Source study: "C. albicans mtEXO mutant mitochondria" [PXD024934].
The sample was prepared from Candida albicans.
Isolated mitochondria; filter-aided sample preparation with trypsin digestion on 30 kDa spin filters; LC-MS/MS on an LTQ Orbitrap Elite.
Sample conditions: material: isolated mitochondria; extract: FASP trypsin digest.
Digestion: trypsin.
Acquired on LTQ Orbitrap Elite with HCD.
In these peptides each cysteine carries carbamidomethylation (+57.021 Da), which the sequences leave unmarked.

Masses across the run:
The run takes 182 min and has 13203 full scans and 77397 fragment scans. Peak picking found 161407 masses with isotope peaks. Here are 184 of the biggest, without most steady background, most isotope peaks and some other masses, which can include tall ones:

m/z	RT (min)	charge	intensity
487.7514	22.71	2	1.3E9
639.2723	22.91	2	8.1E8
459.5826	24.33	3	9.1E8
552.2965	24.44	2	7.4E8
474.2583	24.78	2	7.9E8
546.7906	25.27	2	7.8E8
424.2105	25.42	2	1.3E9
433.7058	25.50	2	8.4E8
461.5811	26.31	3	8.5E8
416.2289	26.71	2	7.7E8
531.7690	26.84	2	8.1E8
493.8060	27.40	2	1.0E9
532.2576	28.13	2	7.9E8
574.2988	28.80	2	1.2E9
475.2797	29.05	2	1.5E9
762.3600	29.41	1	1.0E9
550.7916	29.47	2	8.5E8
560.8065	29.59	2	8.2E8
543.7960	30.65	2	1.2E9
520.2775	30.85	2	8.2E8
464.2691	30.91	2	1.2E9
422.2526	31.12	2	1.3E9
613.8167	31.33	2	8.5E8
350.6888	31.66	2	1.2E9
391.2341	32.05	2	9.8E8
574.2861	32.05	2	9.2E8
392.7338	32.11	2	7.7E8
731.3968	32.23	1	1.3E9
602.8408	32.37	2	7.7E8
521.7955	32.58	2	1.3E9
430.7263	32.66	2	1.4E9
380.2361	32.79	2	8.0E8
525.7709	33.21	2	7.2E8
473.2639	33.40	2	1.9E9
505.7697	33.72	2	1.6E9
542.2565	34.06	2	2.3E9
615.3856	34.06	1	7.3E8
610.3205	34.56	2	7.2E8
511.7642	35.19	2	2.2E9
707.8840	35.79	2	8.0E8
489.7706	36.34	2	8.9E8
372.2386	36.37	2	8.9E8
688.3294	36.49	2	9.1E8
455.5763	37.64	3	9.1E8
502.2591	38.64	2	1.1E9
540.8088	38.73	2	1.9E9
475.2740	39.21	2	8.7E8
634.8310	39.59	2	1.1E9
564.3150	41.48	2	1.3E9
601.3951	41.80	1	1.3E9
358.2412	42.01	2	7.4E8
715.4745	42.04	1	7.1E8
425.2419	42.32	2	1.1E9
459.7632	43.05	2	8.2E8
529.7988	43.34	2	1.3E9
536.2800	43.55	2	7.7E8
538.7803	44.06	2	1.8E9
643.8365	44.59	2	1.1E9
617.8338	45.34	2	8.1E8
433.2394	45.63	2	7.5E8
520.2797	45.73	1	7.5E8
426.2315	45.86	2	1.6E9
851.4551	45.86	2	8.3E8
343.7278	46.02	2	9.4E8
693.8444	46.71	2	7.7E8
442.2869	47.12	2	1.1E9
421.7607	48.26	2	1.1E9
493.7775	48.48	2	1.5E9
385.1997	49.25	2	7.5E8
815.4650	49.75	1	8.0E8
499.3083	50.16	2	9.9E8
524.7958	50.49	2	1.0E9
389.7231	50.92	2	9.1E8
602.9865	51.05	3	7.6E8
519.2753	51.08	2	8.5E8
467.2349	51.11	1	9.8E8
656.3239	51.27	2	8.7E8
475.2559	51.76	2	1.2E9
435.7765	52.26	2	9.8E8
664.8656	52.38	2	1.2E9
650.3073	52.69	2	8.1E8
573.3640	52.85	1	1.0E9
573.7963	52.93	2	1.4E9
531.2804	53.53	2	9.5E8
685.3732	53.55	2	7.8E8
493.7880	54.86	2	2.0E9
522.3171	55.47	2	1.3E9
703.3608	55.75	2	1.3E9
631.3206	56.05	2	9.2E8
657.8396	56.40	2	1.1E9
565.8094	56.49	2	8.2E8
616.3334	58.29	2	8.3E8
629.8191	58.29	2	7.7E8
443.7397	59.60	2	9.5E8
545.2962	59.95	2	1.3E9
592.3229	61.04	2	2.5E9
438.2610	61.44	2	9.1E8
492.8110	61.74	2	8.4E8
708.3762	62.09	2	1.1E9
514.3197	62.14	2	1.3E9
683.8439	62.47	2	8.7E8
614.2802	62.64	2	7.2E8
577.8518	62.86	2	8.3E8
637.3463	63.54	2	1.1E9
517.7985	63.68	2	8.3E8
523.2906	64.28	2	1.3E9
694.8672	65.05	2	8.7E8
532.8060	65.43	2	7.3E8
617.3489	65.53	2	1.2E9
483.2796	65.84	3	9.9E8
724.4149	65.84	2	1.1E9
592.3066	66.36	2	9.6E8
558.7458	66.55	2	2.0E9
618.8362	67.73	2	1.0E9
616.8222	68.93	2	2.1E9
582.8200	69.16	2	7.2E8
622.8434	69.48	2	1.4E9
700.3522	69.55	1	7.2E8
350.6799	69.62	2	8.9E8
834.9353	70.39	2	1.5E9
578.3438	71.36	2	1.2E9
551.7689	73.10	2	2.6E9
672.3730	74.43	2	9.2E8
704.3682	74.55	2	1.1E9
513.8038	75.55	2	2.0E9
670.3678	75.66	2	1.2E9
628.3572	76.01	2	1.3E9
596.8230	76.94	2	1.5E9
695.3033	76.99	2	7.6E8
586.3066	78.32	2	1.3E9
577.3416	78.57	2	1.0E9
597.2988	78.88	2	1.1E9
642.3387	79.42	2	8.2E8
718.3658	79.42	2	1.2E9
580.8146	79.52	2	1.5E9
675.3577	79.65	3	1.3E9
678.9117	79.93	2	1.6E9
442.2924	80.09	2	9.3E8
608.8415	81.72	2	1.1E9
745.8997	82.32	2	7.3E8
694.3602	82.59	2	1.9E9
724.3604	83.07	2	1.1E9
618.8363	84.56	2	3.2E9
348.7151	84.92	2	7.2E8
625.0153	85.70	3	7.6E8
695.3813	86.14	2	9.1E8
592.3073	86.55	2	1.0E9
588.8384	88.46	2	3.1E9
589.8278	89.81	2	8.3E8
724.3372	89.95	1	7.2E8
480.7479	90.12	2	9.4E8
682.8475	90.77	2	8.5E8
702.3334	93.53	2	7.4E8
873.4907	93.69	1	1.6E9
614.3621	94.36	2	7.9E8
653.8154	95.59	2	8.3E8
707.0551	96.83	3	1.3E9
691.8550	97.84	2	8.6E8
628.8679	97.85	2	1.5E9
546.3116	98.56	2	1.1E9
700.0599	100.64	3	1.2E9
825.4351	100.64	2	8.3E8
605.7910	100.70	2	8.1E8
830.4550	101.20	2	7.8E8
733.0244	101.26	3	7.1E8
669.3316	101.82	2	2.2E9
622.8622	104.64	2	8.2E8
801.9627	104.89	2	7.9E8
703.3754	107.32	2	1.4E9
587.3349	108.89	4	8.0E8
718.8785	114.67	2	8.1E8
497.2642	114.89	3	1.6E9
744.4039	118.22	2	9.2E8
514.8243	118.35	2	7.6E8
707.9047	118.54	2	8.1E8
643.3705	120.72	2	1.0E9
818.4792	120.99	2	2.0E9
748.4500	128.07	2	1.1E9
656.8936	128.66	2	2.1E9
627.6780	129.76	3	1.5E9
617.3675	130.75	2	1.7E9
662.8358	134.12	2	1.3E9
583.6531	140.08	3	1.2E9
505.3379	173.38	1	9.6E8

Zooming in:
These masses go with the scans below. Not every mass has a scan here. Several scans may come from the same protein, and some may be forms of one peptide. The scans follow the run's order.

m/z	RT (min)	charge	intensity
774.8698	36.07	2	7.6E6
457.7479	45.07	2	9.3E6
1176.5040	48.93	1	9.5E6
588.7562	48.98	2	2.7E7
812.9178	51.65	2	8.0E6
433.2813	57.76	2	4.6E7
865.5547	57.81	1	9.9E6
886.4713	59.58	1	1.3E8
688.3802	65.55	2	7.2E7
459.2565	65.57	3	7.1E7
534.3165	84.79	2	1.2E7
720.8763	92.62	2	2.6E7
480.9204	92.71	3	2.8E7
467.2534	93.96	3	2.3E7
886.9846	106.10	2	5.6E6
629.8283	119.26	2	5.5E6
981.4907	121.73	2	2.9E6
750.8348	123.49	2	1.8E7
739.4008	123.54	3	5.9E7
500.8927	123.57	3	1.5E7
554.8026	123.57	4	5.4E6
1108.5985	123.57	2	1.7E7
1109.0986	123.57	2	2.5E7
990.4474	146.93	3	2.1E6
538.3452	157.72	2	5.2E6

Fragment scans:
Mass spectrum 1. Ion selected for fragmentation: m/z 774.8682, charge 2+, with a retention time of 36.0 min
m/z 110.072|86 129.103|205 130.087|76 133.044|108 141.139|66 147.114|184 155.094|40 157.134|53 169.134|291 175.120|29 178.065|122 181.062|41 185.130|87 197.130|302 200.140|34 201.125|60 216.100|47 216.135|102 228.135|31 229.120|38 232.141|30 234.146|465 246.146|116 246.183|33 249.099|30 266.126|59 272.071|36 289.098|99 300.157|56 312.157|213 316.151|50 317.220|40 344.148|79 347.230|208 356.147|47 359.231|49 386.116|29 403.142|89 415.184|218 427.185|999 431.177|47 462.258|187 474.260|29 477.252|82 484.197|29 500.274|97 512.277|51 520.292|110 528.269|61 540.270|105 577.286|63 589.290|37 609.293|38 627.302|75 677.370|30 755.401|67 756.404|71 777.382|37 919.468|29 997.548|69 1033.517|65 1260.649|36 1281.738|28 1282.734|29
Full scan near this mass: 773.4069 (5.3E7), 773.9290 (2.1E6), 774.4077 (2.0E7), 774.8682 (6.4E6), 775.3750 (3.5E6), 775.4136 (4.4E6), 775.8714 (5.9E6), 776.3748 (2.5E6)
Interpreted peaks: 129.103 -> y1-H2O+, 130.087 -> y1-NH3+, 133.044 -> a1+, 147.114 -> y1+, 246.183 -> y2+, 272.071 -> b2-NH3+, 289.098 -> b2+, 317.220 -> y3+, 386.116 -> b3-NH3+, 403.142 -> b3+, 477.252 -> y4+, 677.370 -> y6+, 919.468 -> y8+, 1033.517 -> y9+, 1260.649 -> y11+
Top hit: CQNLNNQTVCAVK (probable)

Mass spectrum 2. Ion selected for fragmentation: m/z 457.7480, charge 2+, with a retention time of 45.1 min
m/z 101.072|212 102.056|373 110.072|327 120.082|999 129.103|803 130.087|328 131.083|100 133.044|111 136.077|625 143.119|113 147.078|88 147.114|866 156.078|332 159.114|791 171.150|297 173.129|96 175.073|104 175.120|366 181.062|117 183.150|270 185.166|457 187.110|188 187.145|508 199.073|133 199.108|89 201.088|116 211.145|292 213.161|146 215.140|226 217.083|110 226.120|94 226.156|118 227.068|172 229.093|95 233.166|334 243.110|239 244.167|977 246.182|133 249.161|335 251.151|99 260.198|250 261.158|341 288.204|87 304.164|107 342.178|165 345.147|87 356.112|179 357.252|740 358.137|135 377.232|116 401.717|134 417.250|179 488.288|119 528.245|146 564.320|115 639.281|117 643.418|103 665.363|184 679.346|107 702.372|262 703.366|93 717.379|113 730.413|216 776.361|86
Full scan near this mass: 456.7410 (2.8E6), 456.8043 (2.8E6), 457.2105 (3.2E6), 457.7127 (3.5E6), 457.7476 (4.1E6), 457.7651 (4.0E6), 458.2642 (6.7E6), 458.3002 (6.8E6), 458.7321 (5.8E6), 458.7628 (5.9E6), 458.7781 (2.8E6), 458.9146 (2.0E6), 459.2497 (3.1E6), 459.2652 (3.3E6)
Interpreted peaks: 102.056 -> a1+, 129.103 -> y1-H2O+, 130.087 -> y1-NH3+, 147.114 -> y1+, 217.083 -> a2+, 227.068 -> b2-H2O+, 260.198 -> y2+, 356.112 -> b3-H2O+, 357.252 -> y3+
Top hit: EDEAIPLK (probable)

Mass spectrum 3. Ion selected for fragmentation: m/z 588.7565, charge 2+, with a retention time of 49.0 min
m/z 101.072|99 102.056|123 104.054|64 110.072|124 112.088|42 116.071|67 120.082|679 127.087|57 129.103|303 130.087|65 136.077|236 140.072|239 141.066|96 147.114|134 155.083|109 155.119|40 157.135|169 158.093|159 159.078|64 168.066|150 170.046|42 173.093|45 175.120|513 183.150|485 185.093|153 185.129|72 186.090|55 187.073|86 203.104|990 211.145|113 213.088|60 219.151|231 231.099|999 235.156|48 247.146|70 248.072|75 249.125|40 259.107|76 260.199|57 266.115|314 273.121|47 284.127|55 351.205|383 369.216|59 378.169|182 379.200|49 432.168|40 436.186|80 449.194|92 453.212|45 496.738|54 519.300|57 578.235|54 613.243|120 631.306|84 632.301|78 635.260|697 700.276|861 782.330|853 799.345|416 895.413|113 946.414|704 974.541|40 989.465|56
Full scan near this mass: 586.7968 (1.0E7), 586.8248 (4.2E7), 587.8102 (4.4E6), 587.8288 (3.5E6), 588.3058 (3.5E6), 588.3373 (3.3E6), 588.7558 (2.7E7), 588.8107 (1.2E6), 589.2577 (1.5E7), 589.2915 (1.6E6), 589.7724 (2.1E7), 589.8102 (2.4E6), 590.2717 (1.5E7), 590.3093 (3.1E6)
Interpreted peaks: 102.056 -> immonium E, 112.088 -> immonium R-NH3, 120.082 -> immonium F, 136.077 -> immonium Y, 158.093 -> y1-NH3+, 175.120 -> y1+, 203.104 -> a2+, 213.088 -> b2-H2O+, 219.151 -> internal FV-CO, 231.099 -> b2+, 247.146 -> internal FV, 248.072 -> internal SC, 273.121 -> y2-NH3+, 378.169 -> b3+, 436.186 -> y3-NH3+, 453.212 -> y3+, 613.243 -> y4+, 700.276 -> y5+, 799.345 -> y6+, 946.414 -> y7+
Top hit: TEFVSCYDR (secure)

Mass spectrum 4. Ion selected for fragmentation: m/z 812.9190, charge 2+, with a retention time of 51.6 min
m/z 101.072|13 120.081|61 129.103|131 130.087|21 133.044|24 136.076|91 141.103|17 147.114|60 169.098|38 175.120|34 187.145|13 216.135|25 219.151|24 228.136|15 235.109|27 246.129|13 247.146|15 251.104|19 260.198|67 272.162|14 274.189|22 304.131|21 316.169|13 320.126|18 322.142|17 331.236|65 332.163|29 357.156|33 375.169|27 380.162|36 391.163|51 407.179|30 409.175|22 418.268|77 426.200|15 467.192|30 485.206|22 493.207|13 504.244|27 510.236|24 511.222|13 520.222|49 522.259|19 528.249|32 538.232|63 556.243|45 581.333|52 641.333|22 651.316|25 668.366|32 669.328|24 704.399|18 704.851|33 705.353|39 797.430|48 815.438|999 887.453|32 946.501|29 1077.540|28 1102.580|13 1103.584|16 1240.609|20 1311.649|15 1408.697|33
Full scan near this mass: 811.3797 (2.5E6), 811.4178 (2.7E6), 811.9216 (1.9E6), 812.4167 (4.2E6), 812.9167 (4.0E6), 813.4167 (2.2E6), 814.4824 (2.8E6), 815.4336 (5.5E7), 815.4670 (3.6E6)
Interpreted peaks: 101.072 -> immonium Q, 136.076 -> immonium Y, 141.103 -> internal PA-CO, 169.098 -> internal PA, 175.120 -> y1+, 216.135 -> b2+, 235.109 -> internal AY, 274.189 -> y2+, 332.163 -> internal PAY, 704.399 -> y6+, 704.851 -> y12++, 705.353 -> y12++ M+1, 815.438 -> y7-NH3+, 946.501 -> y8+, 1077.540 -> y9+, 1240.609 -> y10+, 1311.649 -> y11+, 1408.697 -> y12+
Top hit: SKPAYMNQSLTEVR at M+1 (secure)

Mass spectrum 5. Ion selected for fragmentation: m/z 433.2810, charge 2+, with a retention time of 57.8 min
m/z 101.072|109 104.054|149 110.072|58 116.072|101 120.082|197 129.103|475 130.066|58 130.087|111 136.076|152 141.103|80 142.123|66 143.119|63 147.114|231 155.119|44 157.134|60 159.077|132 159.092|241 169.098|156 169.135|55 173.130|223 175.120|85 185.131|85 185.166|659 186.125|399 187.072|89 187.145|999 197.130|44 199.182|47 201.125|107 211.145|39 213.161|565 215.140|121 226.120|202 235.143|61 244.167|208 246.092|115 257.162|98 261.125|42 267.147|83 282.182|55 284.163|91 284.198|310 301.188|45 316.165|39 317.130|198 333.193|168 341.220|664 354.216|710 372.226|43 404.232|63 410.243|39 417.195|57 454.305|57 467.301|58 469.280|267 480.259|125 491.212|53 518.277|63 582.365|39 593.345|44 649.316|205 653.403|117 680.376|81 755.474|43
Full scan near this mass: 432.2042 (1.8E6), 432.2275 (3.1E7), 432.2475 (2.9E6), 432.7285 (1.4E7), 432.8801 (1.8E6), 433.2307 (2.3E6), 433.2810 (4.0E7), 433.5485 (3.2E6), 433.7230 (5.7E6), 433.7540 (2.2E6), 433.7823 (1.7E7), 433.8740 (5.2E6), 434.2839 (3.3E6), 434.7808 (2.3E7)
Interpreted peaks: 116.072 -> y1+, 185.166 -> a2+, 213.161 -> b2+, 226.120 -> internal PAG, 235.143 -> y5++, 244.167 -> y2+, 257.162 -> internal AGK, 282.182 -> internal ALP, 284.163 -> y3-NH3+, 284.198 -> b3+, 301.188 -> y3+, 354.216 -> y4-H2O+, 372.226 -> y4+, 469.280 -> y5+, 582.365 -> y6+, 653.403 -> y7+
Top hit: VLALPAGKP (secure)

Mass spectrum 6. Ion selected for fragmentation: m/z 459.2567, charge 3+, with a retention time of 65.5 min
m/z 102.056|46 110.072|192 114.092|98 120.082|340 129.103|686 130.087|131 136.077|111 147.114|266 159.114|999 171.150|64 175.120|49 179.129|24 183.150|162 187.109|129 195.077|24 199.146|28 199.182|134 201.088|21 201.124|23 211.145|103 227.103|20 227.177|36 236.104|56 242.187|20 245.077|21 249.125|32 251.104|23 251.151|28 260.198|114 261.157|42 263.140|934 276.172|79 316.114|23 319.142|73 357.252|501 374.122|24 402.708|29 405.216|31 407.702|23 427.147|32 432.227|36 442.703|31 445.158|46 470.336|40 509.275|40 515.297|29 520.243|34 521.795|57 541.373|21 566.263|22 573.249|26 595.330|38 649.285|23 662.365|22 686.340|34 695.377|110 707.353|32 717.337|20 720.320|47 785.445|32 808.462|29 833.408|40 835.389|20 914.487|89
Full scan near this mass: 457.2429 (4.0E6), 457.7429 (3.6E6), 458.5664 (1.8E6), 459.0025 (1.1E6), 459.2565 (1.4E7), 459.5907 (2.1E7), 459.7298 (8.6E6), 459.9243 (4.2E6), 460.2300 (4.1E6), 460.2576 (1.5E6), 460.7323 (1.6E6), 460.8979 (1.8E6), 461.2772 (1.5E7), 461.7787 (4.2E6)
Relative to scan 2, this peptide measures about 461.27 Da heavier. Recurring here: scan 2's y1+, y2+ and y3+.
Interpreted peaks: 102.056 -> immonium E, 120.082 -> immonium F, 129.103 -> y1-H2O+, 130.087 -> y1-NH3+, 147.114 -> y1+, 159.114 -> a2+, 179.129 -> y3++, 183.150 -> internal IP-CO, 187.109 -> b2+, 201.088 -> internal EA, 211.145 -> internal IP, 242.187 -> y2-H2O+, 245.077 -> internal ED, 260.198 -> y2+, 276.172 -> internal FK, 316.114 -> internal DEA, 357.252 -> y3+, 374.122 -> internal EDE, 405.216 -> internal FKE, 445.158 -> internal EDEA, 470.336 -> y4+, 520.243 -> internal FKED, 521.795 -> y9++, 541.373 -> y5+, 595.330 -> y10++, 785.445 -> y7+, 835.389 -> b7+, 914.487 -> y8+
Top hit: SVFKEDEAIPLK (secure)

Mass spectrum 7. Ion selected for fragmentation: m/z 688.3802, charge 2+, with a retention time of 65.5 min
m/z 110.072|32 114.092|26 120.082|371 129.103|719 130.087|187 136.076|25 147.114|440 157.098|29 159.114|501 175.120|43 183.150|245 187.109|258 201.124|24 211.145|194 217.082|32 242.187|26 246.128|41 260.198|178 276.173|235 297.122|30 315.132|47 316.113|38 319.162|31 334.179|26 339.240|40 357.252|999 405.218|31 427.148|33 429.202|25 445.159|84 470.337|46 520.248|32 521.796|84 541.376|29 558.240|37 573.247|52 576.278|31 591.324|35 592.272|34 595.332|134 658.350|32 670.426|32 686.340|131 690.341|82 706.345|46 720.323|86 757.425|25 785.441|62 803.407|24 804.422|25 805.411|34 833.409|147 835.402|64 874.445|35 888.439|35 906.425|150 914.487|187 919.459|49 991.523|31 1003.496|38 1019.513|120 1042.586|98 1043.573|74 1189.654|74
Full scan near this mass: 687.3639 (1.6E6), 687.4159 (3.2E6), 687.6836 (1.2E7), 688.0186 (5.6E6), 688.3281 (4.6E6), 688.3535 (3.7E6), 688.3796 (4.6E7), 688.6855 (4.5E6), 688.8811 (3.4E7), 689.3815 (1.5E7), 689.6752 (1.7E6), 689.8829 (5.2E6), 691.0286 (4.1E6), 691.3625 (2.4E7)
The same neutral mass as scan 6, in a different charge state and at about the same time. The peaks in common include scan 6's y2+, y3+, y4+, y5+, y7+, y8+, y9++ and y10++.
Interpreted peaks: 120.082 -> immonium F, 129.103 -> y1-H2O+, 130.087 -> y1-NH3+, 147.114 -> y1+, 159.114 -> a2+, 183.150 -> internal IP-CO, 187.109 -> b2+, 211.145 -> internal IP, 242.187 -> y2-H2O+, 260.198 -> y2+, 276.173 -> internal FK, 316.113 -> internal DEA, 334.179 -> b3+, 339.240 -> y3-H2O+, 357.252 -> y3+, 405.218 -> internal FKE, 429.202 -> internal DEAI, 445.159 -> internal EDEA, 470.337 -> y4+, 521.796 -> y9++, 541.376 -> y5+, 591.324 -> b5+, 595.332 -> y10++, 706.345 -> b6+, 785.441 -> y7+, 906.425 -> b8+, 914.487 -> y8+, 991.523 -> a9+, 1019.513 -> b9+, 1042.586 -> y9+, 1189.654 -> y10+
Top hit: SVFKEDEAIPLK (secure)

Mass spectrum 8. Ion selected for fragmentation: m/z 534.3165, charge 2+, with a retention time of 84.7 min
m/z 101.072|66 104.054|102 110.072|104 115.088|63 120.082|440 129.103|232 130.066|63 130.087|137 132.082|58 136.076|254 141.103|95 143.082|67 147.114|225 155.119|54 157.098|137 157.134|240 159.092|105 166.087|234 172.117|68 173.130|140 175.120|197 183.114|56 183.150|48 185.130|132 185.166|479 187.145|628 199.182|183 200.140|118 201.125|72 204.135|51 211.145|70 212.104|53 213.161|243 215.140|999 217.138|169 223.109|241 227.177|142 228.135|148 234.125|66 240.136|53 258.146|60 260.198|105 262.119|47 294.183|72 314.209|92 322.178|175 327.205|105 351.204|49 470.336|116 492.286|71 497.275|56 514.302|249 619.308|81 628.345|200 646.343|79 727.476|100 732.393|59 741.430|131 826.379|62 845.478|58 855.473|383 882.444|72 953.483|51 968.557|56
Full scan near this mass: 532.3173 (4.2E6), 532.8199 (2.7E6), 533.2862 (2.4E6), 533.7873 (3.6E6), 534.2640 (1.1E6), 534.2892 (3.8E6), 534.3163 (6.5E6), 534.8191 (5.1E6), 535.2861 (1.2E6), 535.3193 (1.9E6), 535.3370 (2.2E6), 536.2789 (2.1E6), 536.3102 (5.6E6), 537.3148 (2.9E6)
Interpreted peaks: 175.120 -> y1+, 185.166 -> a2+, 213.161 -> b2+, 327.205 -> b3+, 497.275 -> y4-NH3+, 514.302 -> y4+, 628.345 -> y5+, 741.430 -> y6+, 855.473 -> y7+, 968.557 -> y8+
Top hit: VLNLNPLER (secure)

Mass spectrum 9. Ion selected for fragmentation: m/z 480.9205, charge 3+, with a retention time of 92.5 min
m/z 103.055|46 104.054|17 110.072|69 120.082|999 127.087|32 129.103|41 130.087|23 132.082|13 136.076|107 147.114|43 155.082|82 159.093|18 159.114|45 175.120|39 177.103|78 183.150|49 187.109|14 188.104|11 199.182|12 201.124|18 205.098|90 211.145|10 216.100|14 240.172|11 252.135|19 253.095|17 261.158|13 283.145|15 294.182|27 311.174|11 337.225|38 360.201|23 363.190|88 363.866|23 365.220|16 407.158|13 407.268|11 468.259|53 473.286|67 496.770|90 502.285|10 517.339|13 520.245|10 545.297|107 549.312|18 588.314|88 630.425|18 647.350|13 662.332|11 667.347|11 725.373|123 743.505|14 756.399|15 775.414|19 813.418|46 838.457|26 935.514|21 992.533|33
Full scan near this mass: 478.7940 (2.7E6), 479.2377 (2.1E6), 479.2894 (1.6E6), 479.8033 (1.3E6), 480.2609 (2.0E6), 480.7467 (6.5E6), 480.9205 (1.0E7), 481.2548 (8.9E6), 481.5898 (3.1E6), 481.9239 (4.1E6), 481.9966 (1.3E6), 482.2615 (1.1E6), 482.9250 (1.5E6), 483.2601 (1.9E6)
Interpreted peaks: 110.072 -> immonium H, 120.082 -> immonium F, 127.087 -> internal PG-CO, 155.082 -> internal PG, 175.120 -> y1+, 177.103 -> a2+, 183.150 -> internal PI-CO, 205.098 -> b2+, 211.145 -> internal PI, 252.135 -> internal PGP, 253.095 -> internal HD, 360.201 -> y3+, 363.190 -> y6++, 363.866 -> y10+++, 365.220 -> internal PGPI, 468.259 -> y8++, 473.286 -> y4+, 496.770 -> y9++, 545.297 -> y10++, 588.314 -> y5+, 647.350 -> internal PIHDLA, 725.373 -> y6+, 838.457 -> y7+, 935.514 -> y8+, 992.533 -> y9+
Top hit: FGFPGPIHDLANR (secure)

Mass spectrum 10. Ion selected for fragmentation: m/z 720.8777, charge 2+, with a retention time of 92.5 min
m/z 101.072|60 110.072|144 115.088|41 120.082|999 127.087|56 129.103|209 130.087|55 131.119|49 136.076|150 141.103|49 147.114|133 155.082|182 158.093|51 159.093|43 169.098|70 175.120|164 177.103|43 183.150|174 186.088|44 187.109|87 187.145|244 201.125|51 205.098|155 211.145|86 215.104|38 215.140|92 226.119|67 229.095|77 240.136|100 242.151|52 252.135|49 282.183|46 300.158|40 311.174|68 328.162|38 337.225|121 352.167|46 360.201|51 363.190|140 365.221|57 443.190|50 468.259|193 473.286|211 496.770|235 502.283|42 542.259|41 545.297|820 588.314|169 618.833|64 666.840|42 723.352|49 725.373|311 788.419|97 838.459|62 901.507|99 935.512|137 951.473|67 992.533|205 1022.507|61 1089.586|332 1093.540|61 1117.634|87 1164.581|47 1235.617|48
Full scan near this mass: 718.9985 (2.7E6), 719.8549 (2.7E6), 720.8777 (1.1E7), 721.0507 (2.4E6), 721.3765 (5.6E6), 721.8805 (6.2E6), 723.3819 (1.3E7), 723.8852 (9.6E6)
The same neutral mass as scan 9, at another charge and at about the same time. Recurring here: that scan's y6+, y6++, y7+, y8+, y8++, y9+, y9++ and y10++.
Interpreted peaks: 110.072 -> immonium H, 120.082 -> immonium F, 127.087 -> internal PG-CO, 155.082 -> internal PG, 158.093 -> y1-NH3+, 175.120 -> y1+, 177.103 -> a2+, 183.150 -> internal PI-CO, 186.088 -> internal AN, 205.098 -> b2+, 211.145 -> internal PI, 252.135 -> internal PGP, 300.158 -> internal DLA, 352.167 -> b3+, 360.201 -> y3+, 363.190 -> y6++, 365.221 -> internal PGPI, 468.259 -> y8++, 473.286 -> y4+, 496.770 -> y9++, 502.283 -> internal PGPIH, 545.297 -> y10++, 588.314 -> y5+, 618.833 -> y11++, 725.373 -> y6+, 838.459 -> y7+, 935.512 -> y8+, 992.533 -> y9+, 1089.586 -> y10+
Top hit: FGFPGPIHDLANR (secure)

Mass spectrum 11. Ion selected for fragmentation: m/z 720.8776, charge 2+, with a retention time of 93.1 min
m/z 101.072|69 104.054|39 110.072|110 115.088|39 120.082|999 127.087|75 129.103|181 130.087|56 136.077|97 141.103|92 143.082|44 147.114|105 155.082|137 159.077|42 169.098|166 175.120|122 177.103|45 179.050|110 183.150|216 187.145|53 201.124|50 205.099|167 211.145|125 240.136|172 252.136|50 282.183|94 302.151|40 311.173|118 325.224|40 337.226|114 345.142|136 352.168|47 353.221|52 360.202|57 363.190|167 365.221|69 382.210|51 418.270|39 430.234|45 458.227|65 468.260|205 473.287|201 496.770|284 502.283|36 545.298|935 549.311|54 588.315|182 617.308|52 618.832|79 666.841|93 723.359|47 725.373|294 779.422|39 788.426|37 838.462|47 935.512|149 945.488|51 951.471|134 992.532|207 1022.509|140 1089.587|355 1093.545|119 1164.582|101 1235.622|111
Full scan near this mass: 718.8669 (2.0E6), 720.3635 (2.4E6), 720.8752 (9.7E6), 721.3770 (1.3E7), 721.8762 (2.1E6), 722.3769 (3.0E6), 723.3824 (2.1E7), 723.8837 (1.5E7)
Same precursor as scan 10. Shared peaks include scan 10's y7+, y8+, y8++, y9+, y9++, y10+, y10++ and y11++.
Interpreted peaks: 110.072 -> immonium H, 120.082 -> immonium F, 127.087 -> internal PG-CO, 155.082 -> internal PG, 175.120 -> y1+, 177.103 -> a2+, 183.150 -> internal PI-CO, 205.099 -> b2+, 211.145 -> internal PI, 252.136 -> internal PGP, 302.151 -> internal GFP, 352.168 -> b3+, 360.202 -> y3+, 363.190 -> y6++, 365.221 -> internal PGPI, 468.260 -> y8++, 473.287 -> y4+, 496.770 -> y9++, 502.283 -> internal PGPIH, 545.298 -> y10++, 588.315 -> y5+, 617.308 -> internal PGPIHD, 618.832 -> y11++, 725.373 -> y6+, 838.462 -> y7+, 935.512 -> y8+, 992.532 -> y9+, 1089.587 -> y10+
Top hit: FGFPGPIHDLANR (secure)

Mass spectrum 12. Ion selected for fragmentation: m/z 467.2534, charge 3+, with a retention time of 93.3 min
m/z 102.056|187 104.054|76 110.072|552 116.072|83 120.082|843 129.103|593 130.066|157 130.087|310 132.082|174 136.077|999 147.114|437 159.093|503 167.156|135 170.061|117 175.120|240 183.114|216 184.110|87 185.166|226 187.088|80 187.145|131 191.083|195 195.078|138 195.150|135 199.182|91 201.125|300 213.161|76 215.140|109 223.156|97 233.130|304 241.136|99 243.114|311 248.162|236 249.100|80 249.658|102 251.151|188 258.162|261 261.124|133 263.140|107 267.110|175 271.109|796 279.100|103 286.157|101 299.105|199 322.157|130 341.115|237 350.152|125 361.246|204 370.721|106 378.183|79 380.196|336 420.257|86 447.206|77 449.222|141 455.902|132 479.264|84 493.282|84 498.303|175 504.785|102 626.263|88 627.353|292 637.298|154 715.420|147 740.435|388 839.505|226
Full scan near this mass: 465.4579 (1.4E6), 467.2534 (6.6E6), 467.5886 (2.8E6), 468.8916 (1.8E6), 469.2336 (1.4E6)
Interpreted peaks: 102.056 -> immonium E, 110.072 -> immonium H, 116.072 -> y2-NH3++, 129.103 -> y1-H2O+, 130.087 -> y1-NH3+, 136.077 -> immonium Y, 147.114 -> y1+, 159.093 -> immonium W, 184.110 -> a2+, 195.078 -> b2-NH3+, 248.162 -> y2+, 249.658 -> y4++, 361.246 -> y3+, 370.721 -> y6++, 380.196 -> internal IEH, 420.257 -> y7++, 447.206 -> internal PYW, 449.222 -> internal YWV, 479.264 -> internal VIEH, 493.282 -> internal IEHI, 498.303 -> y4+, 504.785 -> y8-NH3++, 627.353 -> y5+, 740.435 -> y6+, 839.505 -> y7+
Top hit: NPYWVIEHITK (secure)

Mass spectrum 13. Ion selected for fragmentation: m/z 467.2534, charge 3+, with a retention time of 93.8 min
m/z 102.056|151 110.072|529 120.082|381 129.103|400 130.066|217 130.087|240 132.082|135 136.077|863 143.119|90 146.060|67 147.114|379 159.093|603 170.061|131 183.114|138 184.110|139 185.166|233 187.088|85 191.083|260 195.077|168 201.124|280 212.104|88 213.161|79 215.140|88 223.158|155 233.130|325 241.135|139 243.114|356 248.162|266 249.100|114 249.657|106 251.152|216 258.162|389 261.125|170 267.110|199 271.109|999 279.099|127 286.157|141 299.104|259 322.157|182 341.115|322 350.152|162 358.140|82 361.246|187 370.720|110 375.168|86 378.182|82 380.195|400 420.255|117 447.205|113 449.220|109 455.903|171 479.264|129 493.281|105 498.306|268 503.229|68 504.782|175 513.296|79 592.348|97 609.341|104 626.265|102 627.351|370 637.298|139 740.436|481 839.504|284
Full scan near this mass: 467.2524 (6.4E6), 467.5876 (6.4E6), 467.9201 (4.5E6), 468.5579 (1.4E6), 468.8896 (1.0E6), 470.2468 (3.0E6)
The same precursor as scan 12. The peaks in common include that scan's y3+, y4+, y4++, y5+, y6+, y6++, y7+ and y7++.
Interpreted peaks: 102.056 -> immonium E, 110.072 -> immonium H, 129.103 -> y1-H2O+, 130.087 -> y1-NH3+, 136.077 -> immonium Y, 147.114 -> y1+, 159.093 -> immonium W, 184.110 -> a2+, 185.166 -> internal VI-CO, 195.077 -> b2-NH3+, 212.104 -> b2+, 213.161 -> internal VI, 215.140 -> internal IT, 223.158 -> internal HI-CO, 233.130 -> internal PY-CO, 248.162 -> y2+, 249.100 -> internal EH-H2O, 249.657 -> y4++, 251.152 -> internal HI, 258.162 -> internal WV-CO, 261.125 -> internal PY, 267.110 -> internal EH, 286.157 -> internal WV, 322.157 -> internal YW-CO, 350.152 -> internal YW, 358.140 -> b3-NH3+, 361.246 -> y3+, 370.720 -> y6++, 375.168 -> b3+, 380.195 -> internal IEH, 420.255 -> y7++, 447.205 -> internal PYW, 449.220 -> internal YWV, 479.264 -> internal VIEH, 493.281 -> internal IEHI, 498.306 -> y4+, 504.782 -> y8-NH3++, 513.296 -> y8++, 609.341 -> y5-H2O+, 627.351 -> y5+, 740.436 -> y6+, 839.504 -> y7+
Top hit: NPYWVIEHITK (secure)

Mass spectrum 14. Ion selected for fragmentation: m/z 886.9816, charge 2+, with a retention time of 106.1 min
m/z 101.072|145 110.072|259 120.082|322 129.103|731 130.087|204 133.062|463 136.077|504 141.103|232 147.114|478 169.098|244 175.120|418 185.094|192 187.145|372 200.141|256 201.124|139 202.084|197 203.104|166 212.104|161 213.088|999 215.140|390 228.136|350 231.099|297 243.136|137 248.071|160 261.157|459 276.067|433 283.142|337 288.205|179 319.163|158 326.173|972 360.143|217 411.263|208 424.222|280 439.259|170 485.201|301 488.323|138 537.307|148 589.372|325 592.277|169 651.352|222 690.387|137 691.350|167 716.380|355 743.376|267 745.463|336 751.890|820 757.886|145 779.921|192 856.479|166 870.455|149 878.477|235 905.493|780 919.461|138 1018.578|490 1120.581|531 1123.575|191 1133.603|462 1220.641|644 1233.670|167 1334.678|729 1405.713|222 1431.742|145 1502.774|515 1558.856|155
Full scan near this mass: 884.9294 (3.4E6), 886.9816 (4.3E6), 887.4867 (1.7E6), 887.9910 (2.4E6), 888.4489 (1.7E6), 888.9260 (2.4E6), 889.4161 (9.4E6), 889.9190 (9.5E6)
Interpreted peaks: 101.072 -> immonium Q, 129.103 -> y1-H2O+, 130.087 -> y1-NH3+, 136.077 -> immonium Y, 147.114 -> y1+, 187.145 -> a2+, 215.140 -> b2+, 261.157 -> y2+, 326.173 -> internal PDL, 424.222 -> y3+, 439.259 -> internal PDLI, 537.307 -> y4+, 651.352 -> y5+, 779.921 -> y13++, 878.477 -> y7+, 1120.581 -> y9+, 1233.670 -> y10+
Top hit: LTPDLINQNLNLYNK (secure)

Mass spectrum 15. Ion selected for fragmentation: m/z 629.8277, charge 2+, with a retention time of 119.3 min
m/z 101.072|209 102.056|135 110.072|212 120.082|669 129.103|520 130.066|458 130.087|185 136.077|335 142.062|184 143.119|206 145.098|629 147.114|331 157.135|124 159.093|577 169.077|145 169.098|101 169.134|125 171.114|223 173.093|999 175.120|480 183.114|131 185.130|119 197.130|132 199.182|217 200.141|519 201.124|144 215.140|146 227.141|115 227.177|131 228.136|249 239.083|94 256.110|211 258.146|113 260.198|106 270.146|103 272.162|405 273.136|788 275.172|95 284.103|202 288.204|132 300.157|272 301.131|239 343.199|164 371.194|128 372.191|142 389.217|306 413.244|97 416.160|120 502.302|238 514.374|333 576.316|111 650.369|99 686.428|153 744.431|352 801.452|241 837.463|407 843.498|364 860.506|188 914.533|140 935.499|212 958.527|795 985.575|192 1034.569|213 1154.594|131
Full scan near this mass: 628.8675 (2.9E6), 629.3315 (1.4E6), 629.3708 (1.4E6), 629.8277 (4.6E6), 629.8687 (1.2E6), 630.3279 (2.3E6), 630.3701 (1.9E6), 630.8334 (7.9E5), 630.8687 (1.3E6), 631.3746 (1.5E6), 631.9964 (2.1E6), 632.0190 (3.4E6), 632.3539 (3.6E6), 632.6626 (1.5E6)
Interpreted peaks: 159.093 -> immonium W, 175.120 -> y1+, 273.136 -> a2+, 284.103 -> b2-NH3+, 288.204 -> y2+, 301.131 -> b2+, 413.244 -> y7-H2O++, 416.160 -> b3+, 514.374 -> y4+, 744.431 -> y6+, 843.498 -> y7+, 958.527 -> y8+
Top hit: NWDVDDIIIR (secure)
Looks chimeric with: TAVALDAILNQK, charge 2, m/z 628.87; its peaks: 147.114 -> y1+, 173.093 -> b2+, 272.162 -> b3+, 275.172 -> y2+, 343.199 -> b4+, 389.217 -> y3+, 502.302 -> y4+, 686.428 -> y6+, 801.452 -> y7+, 914.533 -> y8+, 985.575 -> y9+

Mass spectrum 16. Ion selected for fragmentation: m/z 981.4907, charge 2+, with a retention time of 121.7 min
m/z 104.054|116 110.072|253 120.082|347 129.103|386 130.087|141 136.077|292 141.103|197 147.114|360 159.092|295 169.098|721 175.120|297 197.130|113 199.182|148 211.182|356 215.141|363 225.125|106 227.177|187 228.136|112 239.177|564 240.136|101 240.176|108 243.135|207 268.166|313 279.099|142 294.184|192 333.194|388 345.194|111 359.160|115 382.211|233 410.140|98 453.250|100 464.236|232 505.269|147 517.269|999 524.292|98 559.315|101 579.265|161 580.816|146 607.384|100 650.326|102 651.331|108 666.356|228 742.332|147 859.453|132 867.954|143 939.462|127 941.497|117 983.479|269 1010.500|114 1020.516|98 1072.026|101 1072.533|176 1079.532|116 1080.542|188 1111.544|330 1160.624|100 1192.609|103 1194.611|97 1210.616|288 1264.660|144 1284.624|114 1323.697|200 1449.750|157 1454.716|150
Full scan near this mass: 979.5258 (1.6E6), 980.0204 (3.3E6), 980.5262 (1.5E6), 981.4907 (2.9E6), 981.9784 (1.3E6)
Interpreted peaks: none
Top hit: unidentified

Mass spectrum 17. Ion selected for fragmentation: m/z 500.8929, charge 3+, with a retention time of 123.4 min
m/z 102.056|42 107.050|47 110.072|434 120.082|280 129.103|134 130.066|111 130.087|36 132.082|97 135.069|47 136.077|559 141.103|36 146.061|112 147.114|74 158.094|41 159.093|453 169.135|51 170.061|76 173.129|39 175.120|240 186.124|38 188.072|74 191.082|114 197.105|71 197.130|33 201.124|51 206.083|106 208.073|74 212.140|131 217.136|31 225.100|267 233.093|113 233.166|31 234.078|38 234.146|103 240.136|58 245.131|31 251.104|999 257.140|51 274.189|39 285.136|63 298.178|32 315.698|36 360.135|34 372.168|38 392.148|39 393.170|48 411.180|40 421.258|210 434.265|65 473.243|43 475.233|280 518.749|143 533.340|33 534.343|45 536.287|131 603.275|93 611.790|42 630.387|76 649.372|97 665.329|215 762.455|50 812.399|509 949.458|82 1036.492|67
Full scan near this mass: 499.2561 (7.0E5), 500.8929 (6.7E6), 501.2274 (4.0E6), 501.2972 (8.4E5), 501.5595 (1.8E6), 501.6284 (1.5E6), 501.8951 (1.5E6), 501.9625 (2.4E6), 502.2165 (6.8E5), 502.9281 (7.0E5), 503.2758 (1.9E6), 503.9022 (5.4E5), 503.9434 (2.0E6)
Interpreted peaks: 102.056 -> immonium E, 110.072 -> immonium H, 120.082 -> immonium F, 136.077 -> immonium Y, 158.094 -> y1-NH3+, 159.093 -> immonium W, 175.120 -> y1+, 197.105 -> internal SH-CO, 225.100 -> internal SH, 251.104 -> a2+, 257.140 -> internal HF-CO, 274.189 -> y2+, 285.136 -> internal HF, 372.168 -> internal SHF, 392.148 -> internal FED, 393.170 -> internal WSH-H2O, 411.180 -> internal WSH, 421.258 -> y3+, 475.233 -> y7++, 518.749 -> y8++, 536.287 -> y4+, 603.275 -> y9-NH3++, 611.790 -> y9++, 665.329 -> y5+, 812.399 -> y6+, 949.458 -> y7+, 1036.492 -> y8+
Top hit: DYWSHFEDFVR (secure)

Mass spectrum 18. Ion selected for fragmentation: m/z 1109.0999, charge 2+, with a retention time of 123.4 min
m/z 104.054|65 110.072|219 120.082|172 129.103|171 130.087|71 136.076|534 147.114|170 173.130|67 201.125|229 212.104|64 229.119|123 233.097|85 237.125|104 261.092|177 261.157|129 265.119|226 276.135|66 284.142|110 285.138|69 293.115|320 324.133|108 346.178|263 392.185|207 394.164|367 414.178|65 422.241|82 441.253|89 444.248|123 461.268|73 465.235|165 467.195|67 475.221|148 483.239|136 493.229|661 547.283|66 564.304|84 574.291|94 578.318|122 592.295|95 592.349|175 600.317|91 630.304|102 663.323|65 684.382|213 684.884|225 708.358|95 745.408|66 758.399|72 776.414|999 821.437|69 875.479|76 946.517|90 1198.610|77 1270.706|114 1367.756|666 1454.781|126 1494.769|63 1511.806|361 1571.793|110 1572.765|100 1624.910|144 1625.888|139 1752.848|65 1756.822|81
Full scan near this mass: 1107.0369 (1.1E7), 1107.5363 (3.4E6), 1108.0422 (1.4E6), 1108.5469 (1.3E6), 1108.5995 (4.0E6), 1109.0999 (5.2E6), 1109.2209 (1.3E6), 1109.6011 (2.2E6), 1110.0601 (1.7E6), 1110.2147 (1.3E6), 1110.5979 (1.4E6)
Interpreted peaks: 110.072 -> immonium H, 120.082 -> immonium F, 129.103 -> y1-H2O+, 130.087 -> y1-NH3+, 136.076 -> immonium Y, 147.114 -> y1+, 173.130 -> a2+, 201.125 -> b2+, 212.104 -> internal PN, 229.119 -> internal EV, 237.125 -> internal TY-CO, 265.119 -> internal TY, 285.138 -> internal HF, 293.115 -> internal YE, 346.178 -> b3-H2O+, 392.185 -> internal YEV, 394.164 -> internal TYE, 422.241 -> internal PPNI, 441.253 -> y3+, 465.235 -> a4+, 475.221 -> b4-H2O+, 483.239 -> internal PTHF, 493.229 -> b4+, 564.304 -> a5+, 574.291 -> b5-H2O+, 578.318 -> y4+, 592.295 -> b5+, 592.349 -> internal PPNIAV, 630.304 -> internal PTHFF, 684.382 -> y12++, 684.884 -> y12++ M+1, 758.399 -> y6-H2O+, 776.414 -> y6+, 875.479 -> y7+, 946.517 -> y8+, 1270.706 -> y11+, 1367.756 -> y12+, 1454.781 -> y13+, 1494.769 -> y14-NH3+, 1511.806 -> y14+, 1624.910 -> y15+
Top hit: VTYEVIGSPPNIAVPTHFFK at M+1 (secure)

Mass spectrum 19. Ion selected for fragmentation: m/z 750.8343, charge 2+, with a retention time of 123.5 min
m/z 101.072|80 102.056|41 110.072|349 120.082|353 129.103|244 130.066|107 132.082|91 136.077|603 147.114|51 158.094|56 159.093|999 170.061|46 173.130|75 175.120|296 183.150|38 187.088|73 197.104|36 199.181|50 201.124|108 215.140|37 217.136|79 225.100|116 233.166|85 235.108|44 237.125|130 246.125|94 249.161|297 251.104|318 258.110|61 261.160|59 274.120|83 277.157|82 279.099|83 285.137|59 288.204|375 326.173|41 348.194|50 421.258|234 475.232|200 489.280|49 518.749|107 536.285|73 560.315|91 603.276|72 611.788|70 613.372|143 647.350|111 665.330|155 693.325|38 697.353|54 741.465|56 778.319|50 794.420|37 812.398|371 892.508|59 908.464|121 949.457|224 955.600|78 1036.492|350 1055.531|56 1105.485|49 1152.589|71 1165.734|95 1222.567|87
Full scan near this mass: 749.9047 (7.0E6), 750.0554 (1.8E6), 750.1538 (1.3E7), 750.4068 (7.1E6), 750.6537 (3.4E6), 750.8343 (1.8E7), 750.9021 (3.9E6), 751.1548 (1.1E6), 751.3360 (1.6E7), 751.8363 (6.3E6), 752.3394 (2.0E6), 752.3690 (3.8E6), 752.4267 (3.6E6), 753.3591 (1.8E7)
Same neutral mass as scan 17, at another charge and at about the same time. The peaks in common include that scan's y4+, y5+, y6+, y7+, y7++, y8+, y8++ and y9++.
Interpreted peaks: 102.056 -> immonium E, 110.072 -> immonium H, 120.082 -> immonium F, 136.077 -> immonium Y, 158.094 -> y1-NH3+, 159.093 -> immonium W, 175.120 -> y1+, 197.104 -> internal SH-CO, 225.100 -> internal SH, 246.125 -> internal WS-CO, 251.104 -> a2+, 274.120 -> internal WS, 279.099 -> b2+, 285.137 -> internal HF, 421.258 -> y3+, 475.232 -> y7++, 518.749 -> y8++, 536.285 -> y4+, 603.276 -> y9-NH3++, 611.788 -> y9++, 665.330 -> y5+, 693.325 -> y10++, 812.398 -> y6+, 949.457 -> y7+, 1036.492 -> y8+, 1222.567 -> y9+
Top hit: DYWSHFEDFVR (secure)

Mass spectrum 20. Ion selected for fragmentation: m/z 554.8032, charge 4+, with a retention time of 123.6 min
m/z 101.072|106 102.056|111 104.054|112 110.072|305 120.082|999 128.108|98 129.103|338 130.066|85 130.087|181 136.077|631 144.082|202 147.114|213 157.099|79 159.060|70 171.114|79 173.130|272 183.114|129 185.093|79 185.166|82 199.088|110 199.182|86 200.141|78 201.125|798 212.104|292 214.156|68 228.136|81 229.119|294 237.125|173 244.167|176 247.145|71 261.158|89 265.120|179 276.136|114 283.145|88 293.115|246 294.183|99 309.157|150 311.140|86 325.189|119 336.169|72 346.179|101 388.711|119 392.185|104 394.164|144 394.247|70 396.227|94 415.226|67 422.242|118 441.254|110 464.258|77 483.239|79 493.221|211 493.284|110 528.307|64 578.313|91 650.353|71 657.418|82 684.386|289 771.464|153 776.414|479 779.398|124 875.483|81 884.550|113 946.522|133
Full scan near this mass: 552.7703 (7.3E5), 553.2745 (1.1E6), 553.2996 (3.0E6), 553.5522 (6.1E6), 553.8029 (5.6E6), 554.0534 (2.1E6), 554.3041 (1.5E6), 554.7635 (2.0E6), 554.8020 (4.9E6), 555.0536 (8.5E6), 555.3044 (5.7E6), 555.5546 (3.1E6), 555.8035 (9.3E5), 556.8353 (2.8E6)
Interpreted peaks: 102.056 -> immonium E, 110.072 -> immonium H, 120.082 -> immonium F, 129.103 -> y1-H2O+, 130.087 -> y1-NH3+, 136.077 -> immonium Y, 147.114 -> y1+, 157.099 -> internal SP-CO, 171.114 -> internal IG, 173.130 -> a2+, 183.114 -> b2-H2O+, 185.093 -> internal SP, 200.141 -> internal NI-CO, 201.125 -> b2+, 212.104 -> internal PN, 228.136 -> internal NI, 229.119 -> internal EV, 237.125 -> internal TY-CO, 265.120 -> internal TY, 293.115 -> internal YE, 294.183 -> y2+, 309.157 -> internal PPN, 325.189 -> internal PNI, 336.169 -> internal PTH, 346.179 -> b3-H2O+, 388.711 -> y6++, 392.185 -> internal YEV, 394.164 -> internal TYE, 396.227 -> internal PNIA, 422.242 -> internal PPNI, 441.254 -> y3+, 483.239 -> internal PTHF, 493.284 -> internal PPNIA, 578.313 -> y4+, 684.386 -> y12++, 776.414 -> y6+, 875.483 -> y7+, 946.522 -> y8+
Top hit: VTYEVIGSPPNIAVPTHFFK (secure)

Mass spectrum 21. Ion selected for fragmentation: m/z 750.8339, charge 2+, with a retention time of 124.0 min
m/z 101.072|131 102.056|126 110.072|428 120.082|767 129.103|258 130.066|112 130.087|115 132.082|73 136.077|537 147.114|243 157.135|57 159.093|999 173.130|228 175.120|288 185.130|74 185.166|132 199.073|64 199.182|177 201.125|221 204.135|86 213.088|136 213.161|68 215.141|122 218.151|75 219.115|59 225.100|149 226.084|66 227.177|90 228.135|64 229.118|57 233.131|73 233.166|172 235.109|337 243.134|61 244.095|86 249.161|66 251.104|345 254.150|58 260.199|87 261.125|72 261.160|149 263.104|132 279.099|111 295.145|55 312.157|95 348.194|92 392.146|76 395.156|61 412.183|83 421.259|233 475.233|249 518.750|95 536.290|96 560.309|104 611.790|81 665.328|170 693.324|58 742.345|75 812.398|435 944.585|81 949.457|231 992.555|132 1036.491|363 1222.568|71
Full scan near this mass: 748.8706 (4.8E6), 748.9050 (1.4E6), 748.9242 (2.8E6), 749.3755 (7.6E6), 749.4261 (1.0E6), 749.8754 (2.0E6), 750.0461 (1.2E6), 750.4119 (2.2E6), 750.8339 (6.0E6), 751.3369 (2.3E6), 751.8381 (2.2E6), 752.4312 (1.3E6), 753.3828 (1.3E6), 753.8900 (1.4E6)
Same precursor as scan 19. The peaks in common include that scan's y6+, y7+, y7++, y8+, y8++, y9+, y9++ and y10++.
Interpreted peaks: 102.056 -> immonium E, 110.072 -> immonium H, 120.082 -> immonium F, 136.077 -> immonium Y, 159.093 -> immonium W, 175.120 -> y1+, 225.100 -> internal SH, 235.109 -> internal DF-CO, 251.104 -> a2+, 263.104 -> internal DF, 279.099 -> b2+, 392.146 -> internal FED, 421.259 -> y3+, 475.233 -> y7++, 518.750 -> y8++, 536.290 -> y4+, 611.790 -> y9++, 665.328 -> y5+, 693.324 -> y10++, 812.398 -> y6+, 949.457 -> y7+, 1036.491 -> y8+, 1222.568 -> y9+
Top hit: DYWSHFEDFVR (secure)

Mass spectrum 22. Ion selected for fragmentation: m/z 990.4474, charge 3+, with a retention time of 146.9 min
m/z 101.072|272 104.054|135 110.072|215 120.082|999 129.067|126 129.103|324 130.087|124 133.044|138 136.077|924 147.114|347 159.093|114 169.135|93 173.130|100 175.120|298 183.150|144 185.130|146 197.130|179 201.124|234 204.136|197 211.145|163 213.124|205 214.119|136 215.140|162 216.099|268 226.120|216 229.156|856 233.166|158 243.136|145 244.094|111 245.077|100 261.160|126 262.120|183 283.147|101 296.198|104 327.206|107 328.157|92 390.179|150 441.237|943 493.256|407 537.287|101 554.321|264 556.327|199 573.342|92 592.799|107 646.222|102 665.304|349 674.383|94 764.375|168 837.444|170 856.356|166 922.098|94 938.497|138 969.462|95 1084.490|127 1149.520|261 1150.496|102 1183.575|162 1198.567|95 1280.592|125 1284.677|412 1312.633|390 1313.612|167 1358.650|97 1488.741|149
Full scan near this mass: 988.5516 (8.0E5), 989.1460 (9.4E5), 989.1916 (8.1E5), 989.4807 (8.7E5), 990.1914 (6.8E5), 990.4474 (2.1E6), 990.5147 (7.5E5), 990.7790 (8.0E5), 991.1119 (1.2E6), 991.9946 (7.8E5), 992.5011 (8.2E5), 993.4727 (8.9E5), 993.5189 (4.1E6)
Interpreted peaks: 101.072 -> immonium Q, 104.054 -> immonium M, 120.082 -> immonium F, 133.044 -> immonium C(cam), 136.077 -> immonium Y, 175.120 -> y1+, 262.120 -> b2+, 390.179 -> b3+, 493.256 -> y4+, 665.304 -> y6+, 764.375 -> y7+, 1149.520 -> y10+
Top hit: FNQLAMDETFYLTNMCPQVGDGFNR at M+1 (probable)

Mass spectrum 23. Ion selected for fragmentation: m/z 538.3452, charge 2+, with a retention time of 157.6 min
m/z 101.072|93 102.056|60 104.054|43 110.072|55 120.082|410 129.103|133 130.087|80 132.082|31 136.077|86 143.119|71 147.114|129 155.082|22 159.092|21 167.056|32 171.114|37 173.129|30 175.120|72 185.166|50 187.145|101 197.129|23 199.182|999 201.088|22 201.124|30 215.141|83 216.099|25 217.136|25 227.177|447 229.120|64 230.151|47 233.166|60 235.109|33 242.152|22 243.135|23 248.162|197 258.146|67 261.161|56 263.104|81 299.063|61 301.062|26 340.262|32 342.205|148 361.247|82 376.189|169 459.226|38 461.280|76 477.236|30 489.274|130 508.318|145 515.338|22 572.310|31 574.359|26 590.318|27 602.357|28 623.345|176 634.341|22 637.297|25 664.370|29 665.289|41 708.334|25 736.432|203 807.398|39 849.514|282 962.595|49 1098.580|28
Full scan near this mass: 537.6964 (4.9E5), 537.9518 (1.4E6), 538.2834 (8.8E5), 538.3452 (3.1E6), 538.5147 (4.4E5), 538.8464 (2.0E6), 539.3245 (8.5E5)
Interpreted peaks: 120.082 -> immonium F, 129.103 -> y1-H2O+, 130.087 -> y1-NH3+, 147.114 -> y1+, 187.145 -> internal LT-CO, 197.129 -> internal LT-H2O, 199.182 -> a2+, 201.124 -> internal ID-CO, 215.141 -> internal LT, 227.177 -> b2+, 229.120 -> internal ID, 230.151 -> y2-H2O+, 233.166 -> internal FL-CO, 235.109 -> internal DF-CO, 248.162 -> y2+, 261.161 -> internal FL, 263.104 -> internal DF, 340.262 -> b3+, 342.205 -> internal LID, 361.247 -> y3+, 376.189 -> internal IDF, 477.236 -> internal DFLT, 489.274 -> internal LIDF, 508.318 -> y4+, 623.345 -> y5+, 736.432 -> y6+, 849.514 -> y7+, 962.595 -> y8+
Top hit: LLLIDFLTK (secure)

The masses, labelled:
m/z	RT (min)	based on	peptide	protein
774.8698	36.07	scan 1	CQNLNNQTVCAVK	YAK1
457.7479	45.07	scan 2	EDEAIPLK	Endonuclease (Q5A4X9)
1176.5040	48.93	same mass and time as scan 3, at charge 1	TEFVSCYDR	Endonuclease (Q5A4X9)
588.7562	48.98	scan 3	TEFVSCYDR	Endonuclease (Q5A4X9)
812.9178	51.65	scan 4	SKPAYMNQSLTEVR at M+1	YAK1
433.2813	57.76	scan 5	VLALPAGKP	Endonuclease (Q5A4X9)
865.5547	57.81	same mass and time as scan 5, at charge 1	VLALPAGKP	Endonuclease (Q5A4X9)
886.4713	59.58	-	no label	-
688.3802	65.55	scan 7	SVFKEDEAIPLK	Endonuclease (Q5A4X9)
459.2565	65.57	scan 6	SVFKEDEAIPLK	Endonuclease (Q5A4X9)
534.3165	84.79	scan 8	VLNLNPLER	YAK1
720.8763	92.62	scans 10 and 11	FGFPGPIHDLANR	Endonuclease (Q5A4X9)
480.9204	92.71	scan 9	FGFPGPIHDLANR	Endonuclease (Q5A4X9)
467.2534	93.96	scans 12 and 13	NPYWVIEHITK	Endonuclease (Q5A4X9)
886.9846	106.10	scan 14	LTPDLINQNLNLYNK	Uncharacterized protein (Q5AGV9)
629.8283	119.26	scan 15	NWDVDDIIIR	Uncharacterized protein (Q5AGV9)
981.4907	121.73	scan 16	no label	-
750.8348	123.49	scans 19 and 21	DYWSHFEDFVR	Endonuclease (Q5A4X9)
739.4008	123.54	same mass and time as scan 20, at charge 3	VTYEVIGSPPNIAVPTHFFK	Endonuclease (Q5A4X9)
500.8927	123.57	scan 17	DYWSHFEDFVR	Endonuclease (Q5A4X9)
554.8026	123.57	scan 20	VTYEVIGSPPNIAVPTHFFK	Endonuclease (Q5A4X9)
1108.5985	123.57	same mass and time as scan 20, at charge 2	VTYEVIGSPPNIAVPTHFFK	Endonuclease (Q5A4X9)
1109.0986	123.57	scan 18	VTYEVIGSPPNIAVPTHFFK at M+1	Endonuclease (Q5A4X9)
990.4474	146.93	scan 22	FNQLAMDETFYLTNMCPQVGDGFNR at M+1	Endonuclease (Q5A4X9)
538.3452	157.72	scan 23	LLLIDFLTK	YAK1

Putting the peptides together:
- Scans 1, 4, 8 and 23: 4 peptides of Serine/threonine protein kinase (YAK1, A0A1D8PH81). These scans cover residues 447-459, 463-476 and 772-789 of its 809 residues.
- Scans 2, 3, 5, 6, 7, 9, 10, 11, 12, 13, 17, 18, 19, 20, 21 and 22: 9 peptides of Endonuclease (CAALFM_C500280CA, Q5A4X9). These scans cover residues 62-83, 87-97, 112-123, 149-184, 213-232 and 312-320 of its 320 residues.
- Scans 14 and 15: 2 peptides of Uncharacterized protein (CAALFM_C701500WA, Q5AGV9). These scans cover residues 372-386 and 401-410 of its 436 residues.